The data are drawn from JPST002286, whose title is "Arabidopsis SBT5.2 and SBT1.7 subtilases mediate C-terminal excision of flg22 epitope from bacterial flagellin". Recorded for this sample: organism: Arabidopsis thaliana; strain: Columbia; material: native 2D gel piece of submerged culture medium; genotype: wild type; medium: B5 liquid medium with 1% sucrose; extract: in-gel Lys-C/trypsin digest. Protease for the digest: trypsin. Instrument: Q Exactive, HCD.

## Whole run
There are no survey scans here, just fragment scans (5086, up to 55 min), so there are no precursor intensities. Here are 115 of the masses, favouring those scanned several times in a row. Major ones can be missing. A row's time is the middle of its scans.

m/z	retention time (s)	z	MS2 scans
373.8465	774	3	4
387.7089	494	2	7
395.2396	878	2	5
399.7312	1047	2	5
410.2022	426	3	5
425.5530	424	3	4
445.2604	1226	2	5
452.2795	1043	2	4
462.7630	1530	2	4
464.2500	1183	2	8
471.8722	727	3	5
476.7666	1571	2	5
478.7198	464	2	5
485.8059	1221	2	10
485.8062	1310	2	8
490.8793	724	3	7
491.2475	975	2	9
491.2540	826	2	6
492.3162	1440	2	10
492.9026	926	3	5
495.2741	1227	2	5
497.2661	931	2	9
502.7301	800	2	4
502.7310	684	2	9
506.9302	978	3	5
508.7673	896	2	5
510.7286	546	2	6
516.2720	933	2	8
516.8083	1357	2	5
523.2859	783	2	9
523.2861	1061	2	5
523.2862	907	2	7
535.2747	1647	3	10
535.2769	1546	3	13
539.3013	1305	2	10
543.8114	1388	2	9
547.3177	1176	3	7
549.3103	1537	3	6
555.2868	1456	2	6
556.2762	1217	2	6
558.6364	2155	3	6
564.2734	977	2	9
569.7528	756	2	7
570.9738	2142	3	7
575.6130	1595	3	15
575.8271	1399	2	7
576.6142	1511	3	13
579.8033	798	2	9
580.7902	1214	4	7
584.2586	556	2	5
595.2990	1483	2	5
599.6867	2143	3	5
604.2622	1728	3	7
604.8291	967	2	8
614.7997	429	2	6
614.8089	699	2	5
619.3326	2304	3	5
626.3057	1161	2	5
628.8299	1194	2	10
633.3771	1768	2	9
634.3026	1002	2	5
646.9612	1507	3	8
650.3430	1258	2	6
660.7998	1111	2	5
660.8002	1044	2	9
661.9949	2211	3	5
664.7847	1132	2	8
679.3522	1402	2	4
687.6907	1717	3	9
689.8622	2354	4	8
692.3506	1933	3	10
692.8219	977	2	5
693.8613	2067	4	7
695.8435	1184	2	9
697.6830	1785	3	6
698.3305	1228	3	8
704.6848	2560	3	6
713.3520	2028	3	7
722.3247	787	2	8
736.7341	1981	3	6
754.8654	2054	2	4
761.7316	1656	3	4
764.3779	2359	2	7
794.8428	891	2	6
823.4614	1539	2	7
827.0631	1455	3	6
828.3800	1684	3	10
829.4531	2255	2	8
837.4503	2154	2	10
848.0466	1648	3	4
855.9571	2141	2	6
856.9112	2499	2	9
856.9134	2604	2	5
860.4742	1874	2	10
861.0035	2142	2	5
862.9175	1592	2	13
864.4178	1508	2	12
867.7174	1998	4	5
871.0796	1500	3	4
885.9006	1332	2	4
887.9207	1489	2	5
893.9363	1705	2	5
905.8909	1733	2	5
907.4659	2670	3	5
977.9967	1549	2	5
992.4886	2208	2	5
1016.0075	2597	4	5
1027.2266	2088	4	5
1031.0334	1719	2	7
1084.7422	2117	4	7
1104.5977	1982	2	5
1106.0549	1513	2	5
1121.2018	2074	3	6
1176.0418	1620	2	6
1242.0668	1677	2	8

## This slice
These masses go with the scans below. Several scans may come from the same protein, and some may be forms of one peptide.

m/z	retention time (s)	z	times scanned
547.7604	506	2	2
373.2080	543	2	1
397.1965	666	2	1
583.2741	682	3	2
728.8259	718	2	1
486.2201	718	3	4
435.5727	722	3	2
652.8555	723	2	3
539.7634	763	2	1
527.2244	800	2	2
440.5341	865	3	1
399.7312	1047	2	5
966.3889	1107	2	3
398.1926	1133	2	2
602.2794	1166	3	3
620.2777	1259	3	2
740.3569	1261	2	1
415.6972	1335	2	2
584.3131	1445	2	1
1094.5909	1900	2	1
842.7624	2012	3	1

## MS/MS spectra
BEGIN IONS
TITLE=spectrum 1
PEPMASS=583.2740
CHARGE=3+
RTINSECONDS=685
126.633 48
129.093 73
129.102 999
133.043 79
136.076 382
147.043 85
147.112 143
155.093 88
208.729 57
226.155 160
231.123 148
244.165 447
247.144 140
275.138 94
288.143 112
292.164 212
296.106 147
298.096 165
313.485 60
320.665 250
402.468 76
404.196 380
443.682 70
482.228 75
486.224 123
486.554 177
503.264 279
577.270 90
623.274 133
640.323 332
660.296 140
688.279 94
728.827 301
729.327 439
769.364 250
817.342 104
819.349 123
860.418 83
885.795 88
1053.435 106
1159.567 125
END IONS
Leading candidate: YKHC(+57.02)YNLEHVC(+57.02)PK
Certainty: secure, 99%
Other candidates: none found
Protein: Uncharacterized protein (Q9LT74, Arabidopsis thaliana)
Marked peaks: 129.102 -> y1-H2O, 133.043 -> Imm-C(cam), 136.076 -> Imm-Y, 147.112 -> y1, 226.155 -> y2-H2O, 244.165 -> y2, 275.138 -> b2-NH3, 292.164 -> b2, 298.096 -> HC(+57.02) internal, 320.665 -> y5 2+, 404.196 -> y3, 503.264 -> y4, 577.270 -> prec-H2O 3+, 623.274 -> b9 2+, 640.323 -> y5, 660.296 -> y10 2+, 728.827 -> y11 2+, 729.327 -> y11 2+ M+1, 769.364 -> y6

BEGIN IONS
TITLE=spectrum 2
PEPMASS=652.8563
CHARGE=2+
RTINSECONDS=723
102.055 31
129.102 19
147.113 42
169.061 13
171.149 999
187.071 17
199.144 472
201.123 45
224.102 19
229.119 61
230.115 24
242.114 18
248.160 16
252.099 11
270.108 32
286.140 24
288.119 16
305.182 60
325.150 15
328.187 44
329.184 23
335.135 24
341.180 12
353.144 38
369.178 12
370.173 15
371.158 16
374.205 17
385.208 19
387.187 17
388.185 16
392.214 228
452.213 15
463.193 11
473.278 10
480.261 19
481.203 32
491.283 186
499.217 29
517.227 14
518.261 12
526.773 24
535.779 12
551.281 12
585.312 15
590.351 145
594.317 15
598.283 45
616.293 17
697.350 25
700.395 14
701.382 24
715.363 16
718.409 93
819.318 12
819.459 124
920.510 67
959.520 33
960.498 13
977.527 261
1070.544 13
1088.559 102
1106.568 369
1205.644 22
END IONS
Leading candidate: VVEGTTQVVSGTK
Certainty: secure, 99%
Other candidates: none found
Protein: Cysteine proteinase inhibitor 4 (CYS4, Q84WT8, Arabidopsis thaliana)
Marked peaks: 102.055 -> Imm-E, 129.102 -> y1-H2O, 147.113 -> y1, 169.061 -> EG-H2O internal, 171.149 -> a2, 187.071 -> EG internal, 199.144 -> b2, 201.123 -> VE-CO internal, 229.119 -> VE internal, 230.115 -> TQ internal, 248.160 -> y2, 270.108 -> EGT-H2O internal, 286.140 -> VEG internal, 288.119 -> EGT internal, 305.182 -> y3, 328.187 -> b3, 329.184 -> TQV internal, 374.205 -> y4-H2O, 385.208 -> b4, 387.187 -> VEGT internal, 388.185 -> GTTQ internal, 392.214 -> y4, 480.261 -> y10-H2O 2+, 491.283 -> y5, 590.351 -> y6, 594.317 -> y12-H2O 2+, 697.350 -> b7-H2O, 700.395 -> y7-H2O, 701.382 -> y7-NH3, 715.363 -> b7, 718.409 -> y7, 819.459 -> y8, 920.510 -> y9, 959.520 -> y10-H2O, 960.498 -> y10-NH3, 977.527 -> y10, 1088.559 -> y11-H2O, 1106.568 -> y11, 1205.644 -> y12

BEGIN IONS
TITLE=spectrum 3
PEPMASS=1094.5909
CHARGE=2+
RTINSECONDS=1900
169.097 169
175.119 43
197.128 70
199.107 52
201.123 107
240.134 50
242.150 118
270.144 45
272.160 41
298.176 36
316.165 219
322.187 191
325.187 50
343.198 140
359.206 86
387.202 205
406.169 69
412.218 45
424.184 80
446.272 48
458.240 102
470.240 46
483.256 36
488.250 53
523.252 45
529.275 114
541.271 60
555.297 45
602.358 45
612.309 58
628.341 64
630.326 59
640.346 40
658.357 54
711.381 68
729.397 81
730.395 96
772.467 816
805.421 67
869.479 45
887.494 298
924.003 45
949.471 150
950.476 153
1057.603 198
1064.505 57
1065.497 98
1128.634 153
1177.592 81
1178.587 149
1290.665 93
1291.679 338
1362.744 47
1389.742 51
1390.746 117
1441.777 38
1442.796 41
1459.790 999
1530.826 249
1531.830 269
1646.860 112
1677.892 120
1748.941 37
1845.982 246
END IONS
Leading candidate: not identified
Part of the spectrum fits: ENPTVNAAVILDGSPVTADFR (2+, m/z 1093.55): 175.119 -> y1, 322.187 -> y2, 805.421 -> y7, 949.471 -> y9, 1064.505 -> y10, 1177.592 -> y11, 1290.665 -> y12, 1389.742 -> y13, 1845.982 -> y18

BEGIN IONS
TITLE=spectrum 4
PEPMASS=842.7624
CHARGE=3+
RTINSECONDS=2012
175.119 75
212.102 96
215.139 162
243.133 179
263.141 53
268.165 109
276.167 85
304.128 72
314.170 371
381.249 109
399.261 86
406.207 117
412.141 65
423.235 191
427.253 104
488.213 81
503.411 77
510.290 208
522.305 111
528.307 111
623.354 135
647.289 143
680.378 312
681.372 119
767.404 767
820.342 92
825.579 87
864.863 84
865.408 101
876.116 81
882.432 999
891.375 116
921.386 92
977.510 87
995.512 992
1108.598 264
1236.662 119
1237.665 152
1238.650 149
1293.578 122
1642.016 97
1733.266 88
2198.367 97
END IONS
Leading candidate: ELAITPNSFSTEGAIIDSGTVFTR
Certainty: secure, 99%
Other candidates: none found
Protein: Aspartyl protease AED1 (AED1, Q9LEW3, Arabidopsis thaliana)
Marked peaks: 175.119 -> y1, 212.102 -> PN internal, 215.139 -> a2, 243.133 -> b2, 276.167 -> y2, 314.170 -> b3, 399.261 -> a4, 406.207 -> y3-NH3, 423.235 -> y3, 427.253 -> b4, 510.290 -> b5-H2O, 522.305 -> y4, 528.307 -> b5, 623.354 -> y5, 680.378 -> y6, 767.404 -> y7, 865.408 -> y8-NH3, 882.432 -> y8, 977.510 -> y9-H2O, 995.512 -> y9, 1108.598 -> y10, 1236.662 -> y12, 1237.665 -> y12 M+1

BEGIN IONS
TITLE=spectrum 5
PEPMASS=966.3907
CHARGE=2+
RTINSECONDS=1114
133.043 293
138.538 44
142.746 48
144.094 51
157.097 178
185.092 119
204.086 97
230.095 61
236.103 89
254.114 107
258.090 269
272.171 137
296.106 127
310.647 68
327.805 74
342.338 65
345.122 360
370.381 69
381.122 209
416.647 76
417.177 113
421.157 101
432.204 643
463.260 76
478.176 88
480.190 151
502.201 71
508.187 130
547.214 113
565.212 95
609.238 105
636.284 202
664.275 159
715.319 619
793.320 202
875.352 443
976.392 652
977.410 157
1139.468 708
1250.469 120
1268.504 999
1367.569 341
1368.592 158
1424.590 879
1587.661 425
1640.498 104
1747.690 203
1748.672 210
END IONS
Leading candidate: SPC(+57.02)YGVEYTC(+57.02)PADC(+57.02)PR
Certainty: secure, 99%
Other candidates: none found
Protein: Uncharacterized protein (Q9LT74, Arabidopsis thaliana)
Marked peaks: 133.043 -> Imm-C(cam), 157.097 -> a2, 185.092 -> b2, 230.095 -> PC(+57.02)-CO internal, 258.090 -> PC(+57.02) internal, 272.171 -> y2, 345.122 -> b3, 381.122 -> C(+57.02)YG internal, 421.157 -> PC(+57.02)Y internal, 432.204 -> y3, 478.176 -> PC(+57.02)YG internal, 480.190 -> y8-NH3 2+, 508.187 -> b4, 565.212 -> b5, 636.284 -> a6, 664.275 -> b6, 715.319 -> y6, 793.320 -> b7, 875.352 -> y7, 976.392 -> y8, 1139.468 -> y9, 1268.504 -> y10, 1367.569 -> y11, 1424.590 -> y12, 1587.661 -> y13, 1747.690 -> y14

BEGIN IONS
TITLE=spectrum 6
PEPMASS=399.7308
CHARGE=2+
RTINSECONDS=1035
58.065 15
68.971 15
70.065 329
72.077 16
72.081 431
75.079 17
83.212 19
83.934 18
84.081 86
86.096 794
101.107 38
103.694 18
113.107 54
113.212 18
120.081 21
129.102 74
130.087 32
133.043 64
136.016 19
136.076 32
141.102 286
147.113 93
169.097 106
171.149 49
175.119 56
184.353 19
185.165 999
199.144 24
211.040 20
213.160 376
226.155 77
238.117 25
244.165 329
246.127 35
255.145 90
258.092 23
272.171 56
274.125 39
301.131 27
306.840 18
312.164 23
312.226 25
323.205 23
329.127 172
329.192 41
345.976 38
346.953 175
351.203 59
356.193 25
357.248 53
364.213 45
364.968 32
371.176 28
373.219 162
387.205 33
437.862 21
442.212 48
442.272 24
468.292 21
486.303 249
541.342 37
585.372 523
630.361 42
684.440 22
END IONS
Leading candidate: none found
Part of the spectrum fits: LVVITPR (2+, m/z 399.27): 175.119 -> y1, 213.160 -> b2, 272.171 -> y2, 312.226 -> b3, 373.219 -> y3, 486.303 -> y4, 585.372 -> y5, 684.440 -> y6

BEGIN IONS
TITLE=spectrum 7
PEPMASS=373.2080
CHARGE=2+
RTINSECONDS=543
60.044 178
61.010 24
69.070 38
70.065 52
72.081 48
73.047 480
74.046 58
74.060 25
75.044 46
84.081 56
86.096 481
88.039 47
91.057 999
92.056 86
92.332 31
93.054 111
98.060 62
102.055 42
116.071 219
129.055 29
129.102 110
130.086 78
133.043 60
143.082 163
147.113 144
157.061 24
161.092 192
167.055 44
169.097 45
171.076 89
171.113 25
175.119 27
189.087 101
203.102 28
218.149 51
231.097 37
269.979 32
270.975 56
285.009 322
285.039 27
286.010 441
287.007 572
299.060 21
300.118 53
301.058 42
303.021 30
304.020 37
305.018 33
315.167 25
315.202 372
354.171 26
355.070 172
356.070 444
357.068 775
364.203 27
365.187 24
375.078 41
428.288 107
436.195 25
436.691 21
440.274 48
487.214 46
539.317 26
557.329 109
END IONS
Leading candidate: STELPAK
Certainty: secure, 99%
Other candidates: none found
Protein: Aspartyl protease AED1 (AED1, Q9LEW3, Arabidopsis thaliana)
Marked peaks: 60.044 -> a1, 70.065 -> Imm-P, 74.060 -> Imm-T, 84.081 -> Imm-K-NH3, 86.096 -> Imm-L/I, 102.055 -> Imm-E, 129.102 -> y1-H2O, 130.086 -> y1-NH3, 147.113 -> y1, 161.092 -> a2, 171.076 -> b2-H2O, 189.087 -> b2, 218.149 -> y2, 300.118 -> b3-H2O, 315.202 -> y3, 364.203 -> prec-H2O 2+, 428.288 -> y4, 539.317 -> y5-H2O, 557.329 -> y5

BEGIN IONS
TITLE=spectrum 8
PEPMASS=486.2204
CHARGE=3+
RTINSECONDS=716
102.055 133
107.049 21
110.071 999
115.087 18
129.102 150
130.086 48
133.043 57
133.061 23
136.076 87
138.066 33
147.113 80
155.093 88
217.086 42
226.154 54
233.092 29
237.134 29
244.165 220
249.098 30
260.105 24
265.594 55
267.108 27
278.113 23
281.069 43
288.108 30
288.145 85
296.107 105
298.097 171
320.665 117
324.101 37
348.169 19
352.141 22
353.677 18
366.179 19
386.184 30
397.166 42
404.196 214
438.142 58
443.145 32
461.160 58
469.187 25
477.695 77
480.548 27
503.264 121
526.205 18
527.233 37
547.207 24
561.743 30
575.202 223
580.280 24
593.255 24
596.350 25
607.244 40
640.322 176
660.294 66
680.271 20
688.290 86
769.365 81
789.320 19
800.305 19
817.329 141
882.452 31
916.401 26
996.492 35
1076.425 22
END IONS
Compared with scan 1, this peptide measures about 291.16 Da lighter. The peaks in common include that scan's y1, y2, y3, y4, y5, y5 2+, y6 and y10 2+. Shifted by that mass, divided by the ion's charge: that scan's b9 2+ to 477.695 (b7 2+ here).
Leading candidate: HC(+57.02)YNLEHVC(+57.02)PK
Certainty: secure, 99%
Other candidates: none found
Protein: Uncharacterized protein (Q9LT74, Arabidopsis thaliana)
Marked peaks: 102.055 -> Imm-E, 110.071 -> Imm-H, 129.102 -> y1-H2O, 130.086 -> y1-NH3, 133.043 -> Imm-C(cam), 136.076 -> Imm-Y, 147.113 -> y1, 226.154 -> y2-H2O, 237.134 -> HV internal, 244.165 -> y2, 249.098 -> EH-H2O internal, 260.105 -> VC(+57.02) internal, 267.108 -> EH internal, 278.113 -> YN internal, 288.108 -> b4 2+, 296.107 -> C(+57.02)Y-CO internal, 298.097 -> b2, 320.665 -> y5 2+, 324.101 -> C(+57.02)Y internal, 348.169 -> EHV-H2O internal, 366.179 -> EHV internal, 386.184 -> y3-H2O, 397.166 -> HVC(+57.02) internal, 404.196 -> y3, 438.142 -> C(+57.02)YN internal, 443.145 -> b3-H2O, 461.160 -> b3, 469.187 -> b7-NH3 2+, 477.695 -> b7 2+, 480.548 -> prec-NH3 3+, 503.264 -> y4, 526.205 -> EHVC(+57.02) internal, 527.233 -> b8 2+, 547.207 -> a4, 575.202 -> b4, 580.280 -> y9 2+, 607.244 -> b9 2+, 640.322 -> y5, 660.294 -> y10 2+, 688.290 -> b5, 769.365 -> y6, 800.305 -> b6-NH3, 817.329 -> b6, 882.452 -> y7, 996.492 -> y8

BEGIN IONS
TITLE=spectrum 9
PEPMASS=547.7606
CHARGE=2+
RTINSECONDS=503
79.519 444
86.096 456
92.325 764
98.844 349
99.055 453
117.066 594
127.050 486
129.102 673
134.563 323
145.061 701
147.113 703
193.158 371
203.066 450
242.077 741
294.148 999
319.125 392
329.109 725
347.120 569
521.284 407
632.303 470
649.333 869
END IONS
Leading candidate: GSDSVQQVM(+15.99)K
Certainty: secure, 99%
Other candidates: none found
Protein: Early nodulin-like protein 1 (ENODL1, Q9FN39, Arabidopsis thaliana)
Marked peaks: 117.066 -> a2, 127.050 -> b2-H2O, 129.102 -> y1-H2O, 145.061 -> b2, 147.113 -> y1, 203.066 -> SD internal, 242.077 -> b3-H2O, 294.148 -> y2, 319.125 -> a4, 329.109 -> b4-H2O, 347.120 -> b4, 632.303 -> y5-NH3, 649.333 -> y5

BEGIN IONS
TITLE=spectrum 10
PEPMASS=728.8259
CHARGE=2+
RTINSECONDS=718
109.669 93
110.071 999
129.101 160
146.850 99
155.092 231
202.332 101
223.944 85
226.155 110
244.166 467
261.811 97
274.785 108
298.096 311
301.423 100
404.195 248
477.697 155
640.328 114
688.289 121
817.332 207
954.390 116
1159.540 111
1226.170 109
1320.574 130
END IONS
Same neutral mass as scan 8, in a different charge state and at about the same time. The peaks in common include that scan's b2, b5, b6, b7 2+, y2, y3 and y5.
Leading candidate: HC(+57.02)YNLEHVC(+57.02)PK
Certainty: secure, 99%
Other candidates: none found
Protein: Uncharacterized protein (Q9LT74, Arabidopsis thaliana)
Marked peaks: 110.071 -> Imm-H, 129.101 -> y1-H2O, 226.155 -> y2-H2O, 244.166 -> y2, 298.096 -> b2, 404.195 -> y3, 477.697 -> b7 2+, 640.328 -> y5, 688.289 -> b5, 817.332 -> b6, 954.390 -> b7, 1159.540 -> y9

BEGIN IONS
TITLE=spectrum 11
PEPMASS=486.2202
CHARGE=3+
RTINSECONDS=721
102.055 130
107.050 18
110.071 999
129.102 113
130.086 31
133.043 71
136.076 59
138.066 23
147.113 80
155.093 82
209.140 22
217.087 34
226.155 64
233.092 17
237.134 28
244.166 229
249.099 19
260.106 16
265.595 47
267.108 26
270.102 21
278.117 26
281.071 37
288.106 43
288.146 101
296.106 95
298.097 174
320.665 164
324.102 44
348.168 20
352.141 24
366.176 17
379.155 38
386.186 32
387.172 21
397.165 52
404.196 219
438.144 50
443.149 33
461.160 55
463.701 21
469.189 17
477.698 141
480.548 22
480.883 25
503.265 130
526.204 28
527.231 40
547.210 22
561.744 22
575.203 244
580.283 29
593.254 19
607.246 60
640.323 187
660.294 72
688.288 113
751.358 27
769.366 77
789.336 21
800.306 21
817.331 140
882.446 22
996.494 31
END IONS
The same precursor as scan 8 and at about the same time. Shared peaks include that scan's y4, y5, y5 2+, y6, y7, y8, y9 2+ and y10 2+.
Leading candidate: HC(+57.02)YNLEHVC(+57.02)PK
Certainty: secure, 99%
Other candidates: none found
Protein: Uncharacterized protein (Q9LT74, Arabidopsis thaliana)
Marked peaks: 102.055 -> Imm-E, 110.071 -> Imm-H, 129.102 -> y1-H2O, 130.086 -> y1-NH3, 133.043 -> Imm-C(cam), 136.076 -> Imm-Y, 147.113 -> y1, 209.140 -> HV-CO internal, 226.155 -> y2-H2O, 237.134 -> HV internal, 244.166 -> y2, 249.099 -> EH-H2O internal, 260.106 -> VC(+57.02) internal, 267.108 -> EH internal, 270.102 -> a2, 288.106 -> b4 2+, 296.106 -> C(+57.02)Y-CO internal, 298.097 -> b2, 320.665 -> y5 2+, 324.102 -> C(+57.02)Y internal, 348.168 -> EHV-H2O internal, 366.176 -> EHV internal, 386.186 -> y3-H2O, 387.172 -> y3-NH3, 397.165 -> HVC(+57.02) internal, 404.196 -> y3, 438.144 -> C(+57.02)YN internal, 443.149 -> b3-H2O, 461.160 -> b3, 469.189 -> b7-NH3 2+, 477.698 -> b7 2+, 480.548 -> prec-NH3 3+, 480.883 -> prec-NH3 3+ M+1, 503.265 -> y4, 526.204 -> EHVC(+57.02) internal, 527.231 -> b8 2+, 547.210 -> a4, 575.203 -> b4, 580.283 -> y9 2+, 607.246 -> b9 2+, 640.323 -> y5, 660.294 -> y10 2+, 688.288 -> b5, 751.358 -> y6-H2O, 769.366 -> y6, 789.336 -> a6, 800.306 -> b6-NH3, 817.331 -> b6, 882.446 -> y7, 996.494 -> y8

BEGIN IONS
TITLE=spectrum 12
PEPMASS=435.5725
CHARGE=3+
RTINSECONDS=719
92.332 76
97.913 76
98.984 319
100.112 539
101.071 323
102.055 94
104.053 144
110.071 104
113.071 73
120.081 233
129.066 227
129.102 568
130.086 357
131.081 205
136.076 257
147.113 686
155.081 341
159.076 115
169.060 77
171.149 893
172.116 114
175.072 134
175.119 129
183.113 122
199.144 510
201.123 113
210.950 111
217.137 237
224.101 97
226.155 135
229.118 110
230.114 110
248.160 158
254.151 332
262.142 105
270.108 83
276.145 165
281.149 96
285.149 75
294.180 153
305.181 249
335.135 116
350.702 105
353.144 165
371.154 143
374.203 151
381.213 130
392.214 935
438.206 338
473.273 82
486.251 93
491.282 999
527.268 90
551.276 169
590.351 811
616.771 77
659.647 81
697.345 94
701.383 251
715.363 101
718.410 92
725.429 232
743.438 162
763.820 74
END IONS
The same neutral mass as scan 2, at another charge and at about the same time. The peaks in common include that scan's b7, y1, y2, y3, y4, y5, y6 and y7.
Leading candidate: VVEGTTQVVSGTK
Certainty: secure, 99%
Other candidates: none found
Protein: Cysteine proteinase inhibitor 4 (CYS4, Q84WT8, Arabidopsis thaliana)
Marked peaks: 101.071 -> Imm-Q, 102.055 -> Imm-E, 129.102 -> y1-H2O, 130.086 -> y1-NH3, 131.081 -> GT-CO internal, 147.113 -> y1, 159.076 -> GT internal, 171.149 -> a2, 199.144 -> b2, 201.123 -> VE-CO internal, 229.118 -> VE internal, 230.114 -> TQ internal, 248.160 -> y2, 305.181 -> y3, 350.702 -> y7-H2O 2+, 374.203 -> y4-H2O, 392.214 -> y4, 473.273 -> y5-H2O, 486.251 -> b5, 491.282 -> y5, 590.351 -> y6, 697.345 -> b7-H2O, 701.383 -> y7-NH3, 715.363 -> b7, 718.410 -> y7

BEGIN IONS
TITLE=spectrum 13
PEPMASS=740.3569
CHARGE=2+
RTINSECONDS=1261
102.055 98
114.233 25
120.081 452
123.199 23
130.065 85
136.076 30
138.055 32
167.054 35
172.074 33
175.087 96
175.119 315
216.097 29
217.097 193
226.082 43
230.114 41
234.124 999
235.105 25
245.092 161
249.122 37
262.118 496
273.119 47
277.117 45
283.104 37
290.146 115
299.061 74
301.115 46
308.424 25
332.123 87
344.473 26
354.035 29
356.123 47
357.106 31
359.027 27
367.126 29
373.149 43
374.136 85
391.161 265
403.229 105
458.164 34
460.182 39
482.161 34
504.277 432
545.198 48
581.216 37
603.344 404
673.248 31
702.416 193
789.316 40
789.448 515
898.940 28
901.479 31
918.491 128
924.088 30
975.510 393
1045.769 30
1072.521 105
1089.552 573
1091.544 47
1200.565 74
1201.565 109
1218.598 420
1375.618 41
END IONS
Leading candidate: NFENGESVVTLDR
Certainty: secure, 99%
Other candidates: none found
Protein: Early nodulin-like protein 1 (ENODL1, Q9FN39, Arabidopsis thaliana)
Marked peaks: 102.055 -> Imm-E, 120.081 -> Imm-F, 172.074 -> NG internal, 175.119 -> y1, 234.124 -> a2, 245.092 -> b2-NH3, 249.122 -> FE-CO internal, 262.118 -> b2, 273.119 -> y2-NH3, 277.117 -> FE internal, 283.104 -> ENG-H2O internal, 290.146 -> y2, 301.115 -> ENG internal, 373.149 -> b3-H2O, 374.136 -> b3-NH3, 391.161 -> b3, 403.229 -> y3, 504.277 -> y4, 545.198 -> b5-NH3, 603.344 -> y5, 702.416 -> y6, 789.448 -> y7, 918.491 -> y8, 975.510 -> y9, 1072.521 -> y10-NH3, 1089.552 -> y10, 1201.565 -> y11-NH3, 1218.598 -> y11

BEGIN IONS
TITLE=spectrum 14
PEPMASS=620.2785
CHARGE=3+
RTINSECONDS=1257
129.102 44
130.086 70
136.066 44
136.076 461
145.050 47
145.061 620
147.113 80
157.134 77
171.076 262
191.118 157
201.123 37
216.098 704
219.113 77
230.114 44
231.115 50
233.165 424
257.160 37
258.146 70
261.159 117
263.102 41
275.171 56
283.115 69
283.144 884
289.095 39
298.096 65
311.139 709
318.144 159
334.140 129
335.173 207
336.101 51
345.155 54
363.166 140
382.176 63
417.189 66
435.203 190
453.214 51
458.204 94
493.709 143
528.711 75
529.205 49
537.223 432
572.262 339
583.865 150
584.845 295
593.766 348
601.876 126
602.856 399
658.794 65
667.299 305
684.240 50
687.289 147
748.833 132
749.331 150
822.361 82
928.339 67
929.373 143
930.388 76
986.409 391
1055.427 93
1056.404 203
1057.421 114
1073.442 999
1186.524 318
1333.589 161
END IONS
Leading candidate: SGAFYFISGNQDHC(+57.02)QK
Certainty: secure, 99%
Other candidates: none found
Protein: Early nodulin-like protein 1 (ENODL1, Q9FN39, Arabidopsis thaliana)
Marked peaks: 129.102 -> y1-H2O, 130.086 -> y1-NH3, 136.076 -> Imm-Y, 145.061 -> b2, 147.113 -> y1, 191.118 -> AF-CO internal, 201.123 -> IS internal, 216.098 -> b3, 219.113 -> AF internal, 233.165 -> FI-CO internal, 257.160 -> y2-H2O, 258.146 -> y2-NH3, 261.159 -> FI internal, 275.171 -> y2, 283.144 -> FY-CO internal, 289.095 -> C(+57.02)Q internal, 298.096 -> HC(+57.02) internal, 311.139 -> FY internal, 335.173 -> a4, 345.155 -> b4-H2O, 363.166 -> b4, 382.176 -> AFY internal, 417.189 -> y3-H2O, 435.203 -> y3, 458.204 -> FYF internal, 493.709 -> y8 2+, 528.711 -> y9-NH3 2+, 537.223 -> y9 2+, 572.262 -> y4, 593.766 -> y10 2+, 658.794 -> y11-NH3 2+, 667.299 -> y11 2+, 687.289 -> y5, 748.833 -> y12 2+, 749.331 -> y12 2+ M+1, 822.361 -> y13 2+, 986.409 -> y8, 1055.427 -> y9-H2O, 1073.442 -> y9, 1186.524 -> y10, 1333.589 -> y11

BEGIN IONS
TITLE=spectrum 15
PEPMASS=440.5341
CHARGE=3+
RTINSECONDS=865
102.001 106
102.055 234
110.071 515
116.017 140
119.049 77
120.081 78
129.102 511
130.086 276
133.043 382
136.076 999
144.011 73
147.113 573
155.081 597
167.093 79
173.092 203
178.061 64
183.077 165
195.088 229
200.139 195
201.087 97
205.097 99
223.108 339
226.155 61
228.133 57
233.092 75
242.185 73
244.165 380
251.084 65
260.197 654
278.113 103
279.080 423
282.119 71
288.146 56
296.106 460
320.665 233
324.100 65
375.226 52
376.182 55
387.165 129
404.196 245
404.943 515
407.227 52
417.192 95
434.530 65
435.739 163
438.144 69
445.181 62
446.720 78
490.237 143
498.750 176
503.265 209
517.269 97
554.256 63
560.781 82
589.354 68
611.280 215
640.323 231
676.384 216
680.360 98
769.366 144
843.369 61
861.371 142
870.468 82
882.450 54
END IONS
Relative to scan 10, this peptide measures about 137.06 Da lighter. Recurring here: that scan's y2, y3 and y5.
Leading candidate: C(+57.02)YNLEHVC(+57.02)PK
Certainty: secure, 99%
Other candidates: none found
Protein: Uncharacterized protein (Q9LT74, Arabidopsis thaliana)
Marked peaks: 102.055 -> Imm-E, 110.071 -> Imm-H, 129.102 -> y1-H2O, 130.086 -> y1-NH3, 133.043 -> a1, 136.076 -> Imm-Y, 147.113 -> y1, 200.139 -> NL-CO internal, 226.155 -> y2-H2O, 228.133 -> NL internal, 244.165 -> y2, 278.113 -> YN internal, 296.106 -> a2, 320.665 -> y5 2+, 324.100 -> b2, 376.182 -> y6-H2O 2+, 387.165 -> y3-NH3, 404.196 -> y3, 434.530 -> prec-H2O 3+, 438.144 -> b3, 490.237 -> y8-NH3 2+, 498.750 -> y8 2+, 503.265 -> y4, 640.323 -> y5, 769.366 -> y6, 882.450 -> y7

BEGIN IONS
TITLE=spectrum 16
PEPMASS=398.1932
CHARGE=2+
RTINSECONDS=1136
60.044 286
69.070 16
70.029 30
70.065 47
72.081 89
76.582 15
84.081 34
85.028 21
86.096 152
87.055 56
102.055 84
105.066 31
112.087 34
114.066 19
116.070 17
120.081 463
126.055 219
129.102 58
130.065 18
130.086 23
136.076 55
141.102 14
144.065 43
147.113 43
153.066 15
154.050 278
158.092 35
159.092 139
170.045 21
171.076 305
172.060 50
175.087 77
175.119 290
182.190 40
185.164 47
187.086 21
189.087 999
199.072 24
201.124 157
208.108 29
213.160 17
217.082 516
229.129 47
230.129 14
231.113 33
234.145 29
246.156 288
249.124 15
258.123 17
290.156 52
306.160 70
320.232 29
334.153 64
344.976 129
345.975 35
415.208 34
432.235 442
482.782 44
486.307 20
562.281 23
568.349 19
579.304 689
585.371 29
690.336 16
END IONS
Leading candidate: no peptide assigned

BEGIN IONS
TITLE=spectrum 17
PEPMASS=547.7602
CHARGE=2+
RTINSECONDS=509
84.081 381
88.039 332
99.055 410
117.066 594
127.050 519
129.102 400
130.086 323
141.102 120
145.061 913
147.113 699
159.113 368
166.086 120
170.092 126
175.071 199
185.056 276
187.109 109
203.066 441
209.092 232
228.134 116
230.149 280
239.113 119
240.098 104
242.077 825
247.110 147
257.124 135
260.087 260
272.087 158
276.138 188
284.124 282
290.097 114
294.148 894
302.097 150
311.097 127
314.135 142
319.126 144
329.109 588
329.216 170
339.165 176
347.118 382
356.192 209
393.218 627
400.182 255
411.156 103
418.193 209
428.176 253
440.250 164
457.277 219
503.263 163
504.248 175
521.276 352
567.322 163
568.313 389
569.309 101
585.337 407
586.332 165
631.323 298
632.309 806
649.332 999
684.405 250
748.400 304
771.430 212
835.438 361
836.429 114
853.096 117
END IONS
The same precursor as scan 9 and at about the same time. The peaks in common include that scan's b2, b4, y1, y2 and y5.
Leading candidate: GSDSVQQVM(+15.99)K
Certainty: secure, 99%
Other candidates: none found
Protein: Early nodulin-like protein 1 (ENODL1, Q9FN39, Arabidopsis thaliana)
Marked peaks: 84.081 -> Imm-K-NH3, 88.039 -> Imm-D, 117.066 -> a2, 127.050 -> b2-H2O, 129.102 -> y1-H2O, 130.086 -> y1-NH3, 145.061 -> b2, 147.113 -> y1, 159.113 -> SV-CO internal, 175.071 -> SD-CO internal, 185.056 -> SD-H2O internal, 187.109 -> SV internal, 203.066 -> SD internal, 228.134 -> VQ internal, 230.149 -> y2-CH4SO, 242.077 -> b3-H2O, 247.110 -> VM(+15.99) internal, 257.124 -> QQ internal, 260.087 -> b3, 272.087 -> SDS-H2O internal, 276.138 -> y2-H2O, 290.097 -> SDS internal, 294.148 -> y2, 319.126 -> a4, 329.109 -> b4-H2O, 329.216 -> y3-CH4SO, 347.118 -> b4, 356.192 -> VQQ internal, 393.218 -> y3, 428.176 -> b5-H2O, 457.277 -> y4-CH4SO, 503.263 -> y4-H2O, 504.248 -> y4-NH3, 521.276 -> y4, 585.337 -> y5-CH4SO, 632.309 -> y5-NH3, 649.332 -> y5, 684.405 -> y6-CH4SO, 748.400 -> y6, 835.438 -> y7

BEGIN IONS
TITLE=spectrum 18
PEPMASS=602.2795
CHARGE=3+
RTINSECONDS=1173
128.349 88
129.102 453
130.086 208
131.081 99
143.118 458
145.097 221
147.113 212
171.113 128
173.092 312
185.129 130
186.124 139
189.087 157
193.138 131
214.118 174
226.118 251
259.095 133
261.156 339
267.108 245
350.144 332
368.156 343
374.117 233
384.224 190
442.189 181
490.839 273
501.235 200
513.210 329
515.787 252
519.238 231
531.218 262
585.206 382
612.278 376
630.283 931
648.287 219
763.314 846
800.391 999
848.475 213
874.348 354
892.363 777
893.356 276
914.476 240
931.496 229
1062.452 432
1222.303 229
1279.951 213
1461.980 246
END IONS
Leading candidate: EHTYVIGLEDEEENK
Certainty: secure, 99%
Other candidates: none found
Protein: Alpha-xylosidase 1 (XYL1, Q9S7Y7, Arabidopsis thaliana)
Marked peaks: 129.102 -> y1-H2O, 130.086 -> y1-NH3, 131.081 -> y2 2+, 143.118 -> IG-CO internal, 147.113 -> y1, 171.113 -> IG internal, 261.156 -> y2, 267.108 -> b2, 350.144 -> b3-H2O, 368.156 -> b3, 374.117 -> EDE internal, 501.235 -> y4-H2O, 513.210 -> b4-H2O, 519.238 -> y4, 531.218 -> b4, 612.278 -> b5-H2O, 630.283 -> b5, 648.287 -> y5, 763.314 -> y6, 800.391 -> b7, 874.348 -> y7-H2O, 892.363 -> y7, 1062.452 -> y9

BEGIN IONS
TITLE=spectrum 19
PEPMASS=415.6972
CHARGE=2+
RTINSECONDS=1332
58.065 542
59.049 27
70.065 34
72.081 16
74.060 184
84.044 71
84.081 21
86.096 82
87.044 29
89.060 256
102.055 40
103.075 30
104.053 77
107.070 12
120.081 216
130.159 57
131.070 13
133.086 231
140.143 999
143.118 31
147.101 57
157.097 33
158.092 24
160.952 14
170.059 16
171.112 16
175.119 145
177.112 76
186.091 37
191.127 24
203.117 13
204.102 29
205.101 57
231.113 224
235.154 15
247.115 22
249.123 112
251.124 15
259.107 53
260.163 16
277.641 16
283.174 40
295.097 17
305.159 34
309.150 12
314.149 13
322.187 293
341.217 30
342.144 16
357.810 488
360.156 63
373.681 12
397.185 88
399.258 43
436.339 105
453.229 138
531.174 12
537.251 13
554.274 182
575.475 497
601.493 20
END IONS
Leading candidate: unidentified

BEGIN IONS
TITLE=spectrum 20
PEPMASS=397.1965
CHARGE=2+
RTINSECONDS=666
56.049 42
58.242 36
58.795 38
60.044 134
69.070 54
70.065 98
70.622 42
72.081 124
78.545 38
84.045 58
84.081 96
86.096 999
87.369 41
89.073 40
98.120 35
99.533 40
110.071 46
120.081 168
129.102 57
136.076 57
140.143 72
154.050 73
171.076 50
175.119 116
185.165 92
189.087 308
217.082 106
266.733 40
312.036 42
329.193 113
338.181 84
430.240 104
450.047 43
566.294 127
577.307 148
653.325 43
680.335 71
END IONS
Leading candidate: SEFTGPR
Certainty: probable, 95%
Other candidates: none found
Protein: Cyclic phosphodiesterase (At4g18930, O04147, Arabidopsis thaliana)
Marked peaks: 60.044 -> a1, 70.065 -> Imm-P, 84.045 -> Imm-E-H2O, 120.081 -> Imm-F, 175.119 -> y1, 189.087 -> a2, 217.082 -> b2, 329.193 -> y3, 430.240 -> y4, 577.307 -> y5

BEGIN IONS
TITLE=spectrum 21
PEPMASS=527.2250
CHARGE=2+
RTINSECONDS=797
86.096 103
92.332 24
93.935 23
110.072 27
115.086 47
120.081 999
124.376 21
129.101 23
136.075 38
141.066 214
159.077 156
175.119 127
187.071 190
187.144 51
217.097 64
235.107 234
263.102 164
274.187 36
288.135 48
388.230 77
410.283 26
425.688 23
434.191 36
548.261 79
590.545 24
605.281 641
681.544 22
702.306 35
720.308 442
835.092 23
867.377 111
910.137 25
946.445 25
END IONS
Leading candidate: ADFDGC(+57.02)NVR
Certainty: secure, 99%
Other candidates: none found
Protein: Early nodulin-like protein 1 (ENODL1, Q9FN39, Arabidopsis thaliana)
Marked peaks: 120.081 -> Imm-F, 159.077 -> a2, 175.119 -> y1, 187.071 -> b2, 235.107 -> DF-CO internal, 263.102 -> DF internal, 274.187 -> y2, 388.230 -> y3, 434.191 -> y7 2+, 548.261 -> y4, 605.281 -> y5, 720.308 -> y6, 867.377 -> y7

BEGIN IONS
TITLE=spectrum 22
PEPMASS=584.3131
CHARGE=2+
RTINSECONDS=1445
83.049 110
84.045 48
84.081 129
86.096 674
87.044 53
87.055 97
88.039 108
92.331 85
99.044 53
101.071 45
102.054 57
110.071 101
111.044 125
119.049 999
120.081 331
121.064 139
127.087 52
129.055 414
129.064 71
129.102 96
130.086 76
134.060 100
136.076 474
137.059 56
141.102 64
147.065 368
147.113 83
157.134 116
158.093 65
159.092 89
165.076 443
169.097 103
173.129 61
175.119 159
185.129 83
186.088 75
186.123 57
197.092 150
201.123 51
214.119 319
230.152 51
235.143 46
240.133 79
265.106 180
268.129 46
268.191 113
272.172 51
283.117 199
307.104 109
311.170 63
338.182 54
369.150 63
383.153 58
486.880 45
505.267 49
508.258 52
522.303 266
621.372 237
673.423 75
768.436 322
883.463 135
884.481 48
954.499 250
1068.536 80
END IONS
Leading candidate: VNADFVALYR
Certainty: secure, 99%
Other candidates: none found
Protein: Probable pectinesterase/pectinesterase inhibitor 12 (PME12, O48711, Arabidopsis thaliana)
Marked peaks: 86.096 -> Imm-L/I, 87.055 -> Imm-N, 88.039 -> Imm-D, 120.081 -> Imm-F, 136.076 -> Imm-Y, 158.093 -> y1-NH3, 175.119 -> y1, 186.123 -> a2, 197.092 -> b2-NH3, 214.119 -> b2, 268.129 -> b3-NH3, 338.182 -> y2, 383.153 -> b4-NH3, 505.267 -> y4-NH3, 522.303 -> y4, 621.372 -> y5, 768.436 -> y6, 883.463 -> y7, 954.499 -> y8, 1068.536 -> y9

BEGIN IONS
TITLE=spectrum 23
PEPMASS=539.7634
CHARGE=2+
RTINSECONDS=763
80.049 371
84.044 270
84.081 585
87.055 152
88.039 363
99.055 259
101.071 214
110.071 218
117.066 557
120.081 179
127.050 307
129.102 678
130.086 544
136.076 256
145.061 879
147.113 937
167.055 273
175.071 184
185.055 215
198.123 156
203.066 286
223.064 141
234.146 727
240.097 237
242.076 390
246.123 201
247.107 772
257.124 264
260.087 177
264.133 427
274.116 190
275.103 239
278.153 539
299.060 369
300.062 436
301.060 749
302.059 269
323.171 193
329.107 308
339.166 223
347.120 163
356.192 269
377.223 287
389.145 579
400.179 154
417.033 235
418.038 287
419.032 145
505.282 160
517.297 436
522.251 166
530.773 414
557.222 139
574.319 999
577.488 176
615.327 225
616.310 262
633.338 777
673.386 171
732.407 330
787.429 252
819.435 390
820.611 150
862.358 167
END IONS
Against scan 17, this peptide measures about 15.99 Da lighter. Recurring here: scan 17's b2, b3, b4 and y1. Moved by the same mass: scan 17's y2 to 278.153, y3 to 377.223, y4 to 505.282, y5 to 633.338, y6 to 732.407.
Leading candidate: GSDSVQQVMK
Certainty: secure, 99%
Other candidates: none found
Protein: Early nodulin-like protein 1 (ENODL1, Q9FN39, Arabidopsis thaliana)
Marked peaks: 84.044 -> Imm-Q-NH3, 84.081 -> Imm-K-NH3, 88.039 -> Imm-D, 101.071 -> Imm-Q, 117.066 -> a2, 127.050 -> b2-H2O, 129.102 -> y1-H2O, 130.086 -> y1-NH3, 145.061 -> b2, 147.113 -> y1, 242.076 -> b3-H2O, 260.087 -> b3, 278.153 -> y2, 329.107 -> b4-H2O, 347.120 -> b4, 356.192 -> VQQ internal, 377.223 -> y3, 505.282 -> y4, 557.222 -> b6-NH3, 616.310 -> y5-NH3, 633.338 -> y5, 732.407 -> y6, 819.435 -> y7

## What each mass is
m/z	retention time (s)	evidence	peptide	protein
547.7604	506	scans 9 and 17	GSDSVQQVM(+15.99)K	ENODL1
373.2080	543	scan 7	STELPAK	AED1
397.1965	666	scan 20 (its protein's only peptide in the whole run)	SEFTGPR	At4g18930 (rests on one peptide)
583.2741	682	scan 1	YKHC(+57.02)YNLEHVC(+57.02)PK	Uncharacterized protein (Q9LT74)
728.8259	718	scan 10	HC(+57.02)YNLEHVC(+57.02)PK	Uncharacterized protein (Q9LT74)
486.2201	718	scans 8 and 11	HC(+57.02)YNLEHVC(+57.02)PK	Uncharacterized protein (Q9LT74)
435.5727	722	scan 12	VVEGTTQVVSGTK	CYS4
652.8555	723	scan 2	VVEGTTQVVSGTK	CYS4
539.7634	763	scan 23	GSDSVQQVMK	ENODL1
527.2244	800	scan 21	ADFDGC(+57.02)NVR	ENODL1
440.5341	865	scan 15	C(+57.02)YNLEHVC(+57.02)PK	Uncharacterized protein (Q9LT74)
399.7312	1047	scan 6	not assigned	-
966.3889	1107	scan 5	SPC(+57.02)YGVEYTC(+57.02)PADC(+57.02)PR	Uncharacterized protein (Q9LT74)
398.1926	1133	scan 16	not assigned	-
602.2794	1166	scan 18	EHTYVIGLEDEEENK	XYL1
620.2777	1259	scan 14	SGAFYFISGNQDHC(+57.02)QK	ENODL1
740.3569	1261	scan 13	NFENGESVVTLDR	ENODL1
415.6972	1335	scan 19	not assigned	-
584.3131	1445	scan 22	VNADFVALYR	PME12
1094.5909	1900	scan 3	not assigned	-
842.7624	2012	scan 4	ELAITPNSFSTEGAIIDSGTVFTR	AED1

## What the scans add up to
- Scans 1, 5, 8, 10, 11 and 15: 4 peptides of Uncharacterized protein (Q9LT74, Arabidopsis thaliana). These scans cover residues 94-106 and 342-357 of its 631 residues.
- Scans 4 and 7: 2 peptides of Aspartyl protease AED1 (AED1, Q9LEW3, Arabidopsis thaliana). These scans cover residues 116-122 and 329-352 of its 464 residues.
- Scans 9, 13, 14, 17, 21 and 23: 4 peptides of Early nodulin-like protein 1 (ENODL1, Q9FN39, Arabidopsis thaliana). These scans cover residues 68-86 and 91-119 of its 370 residues.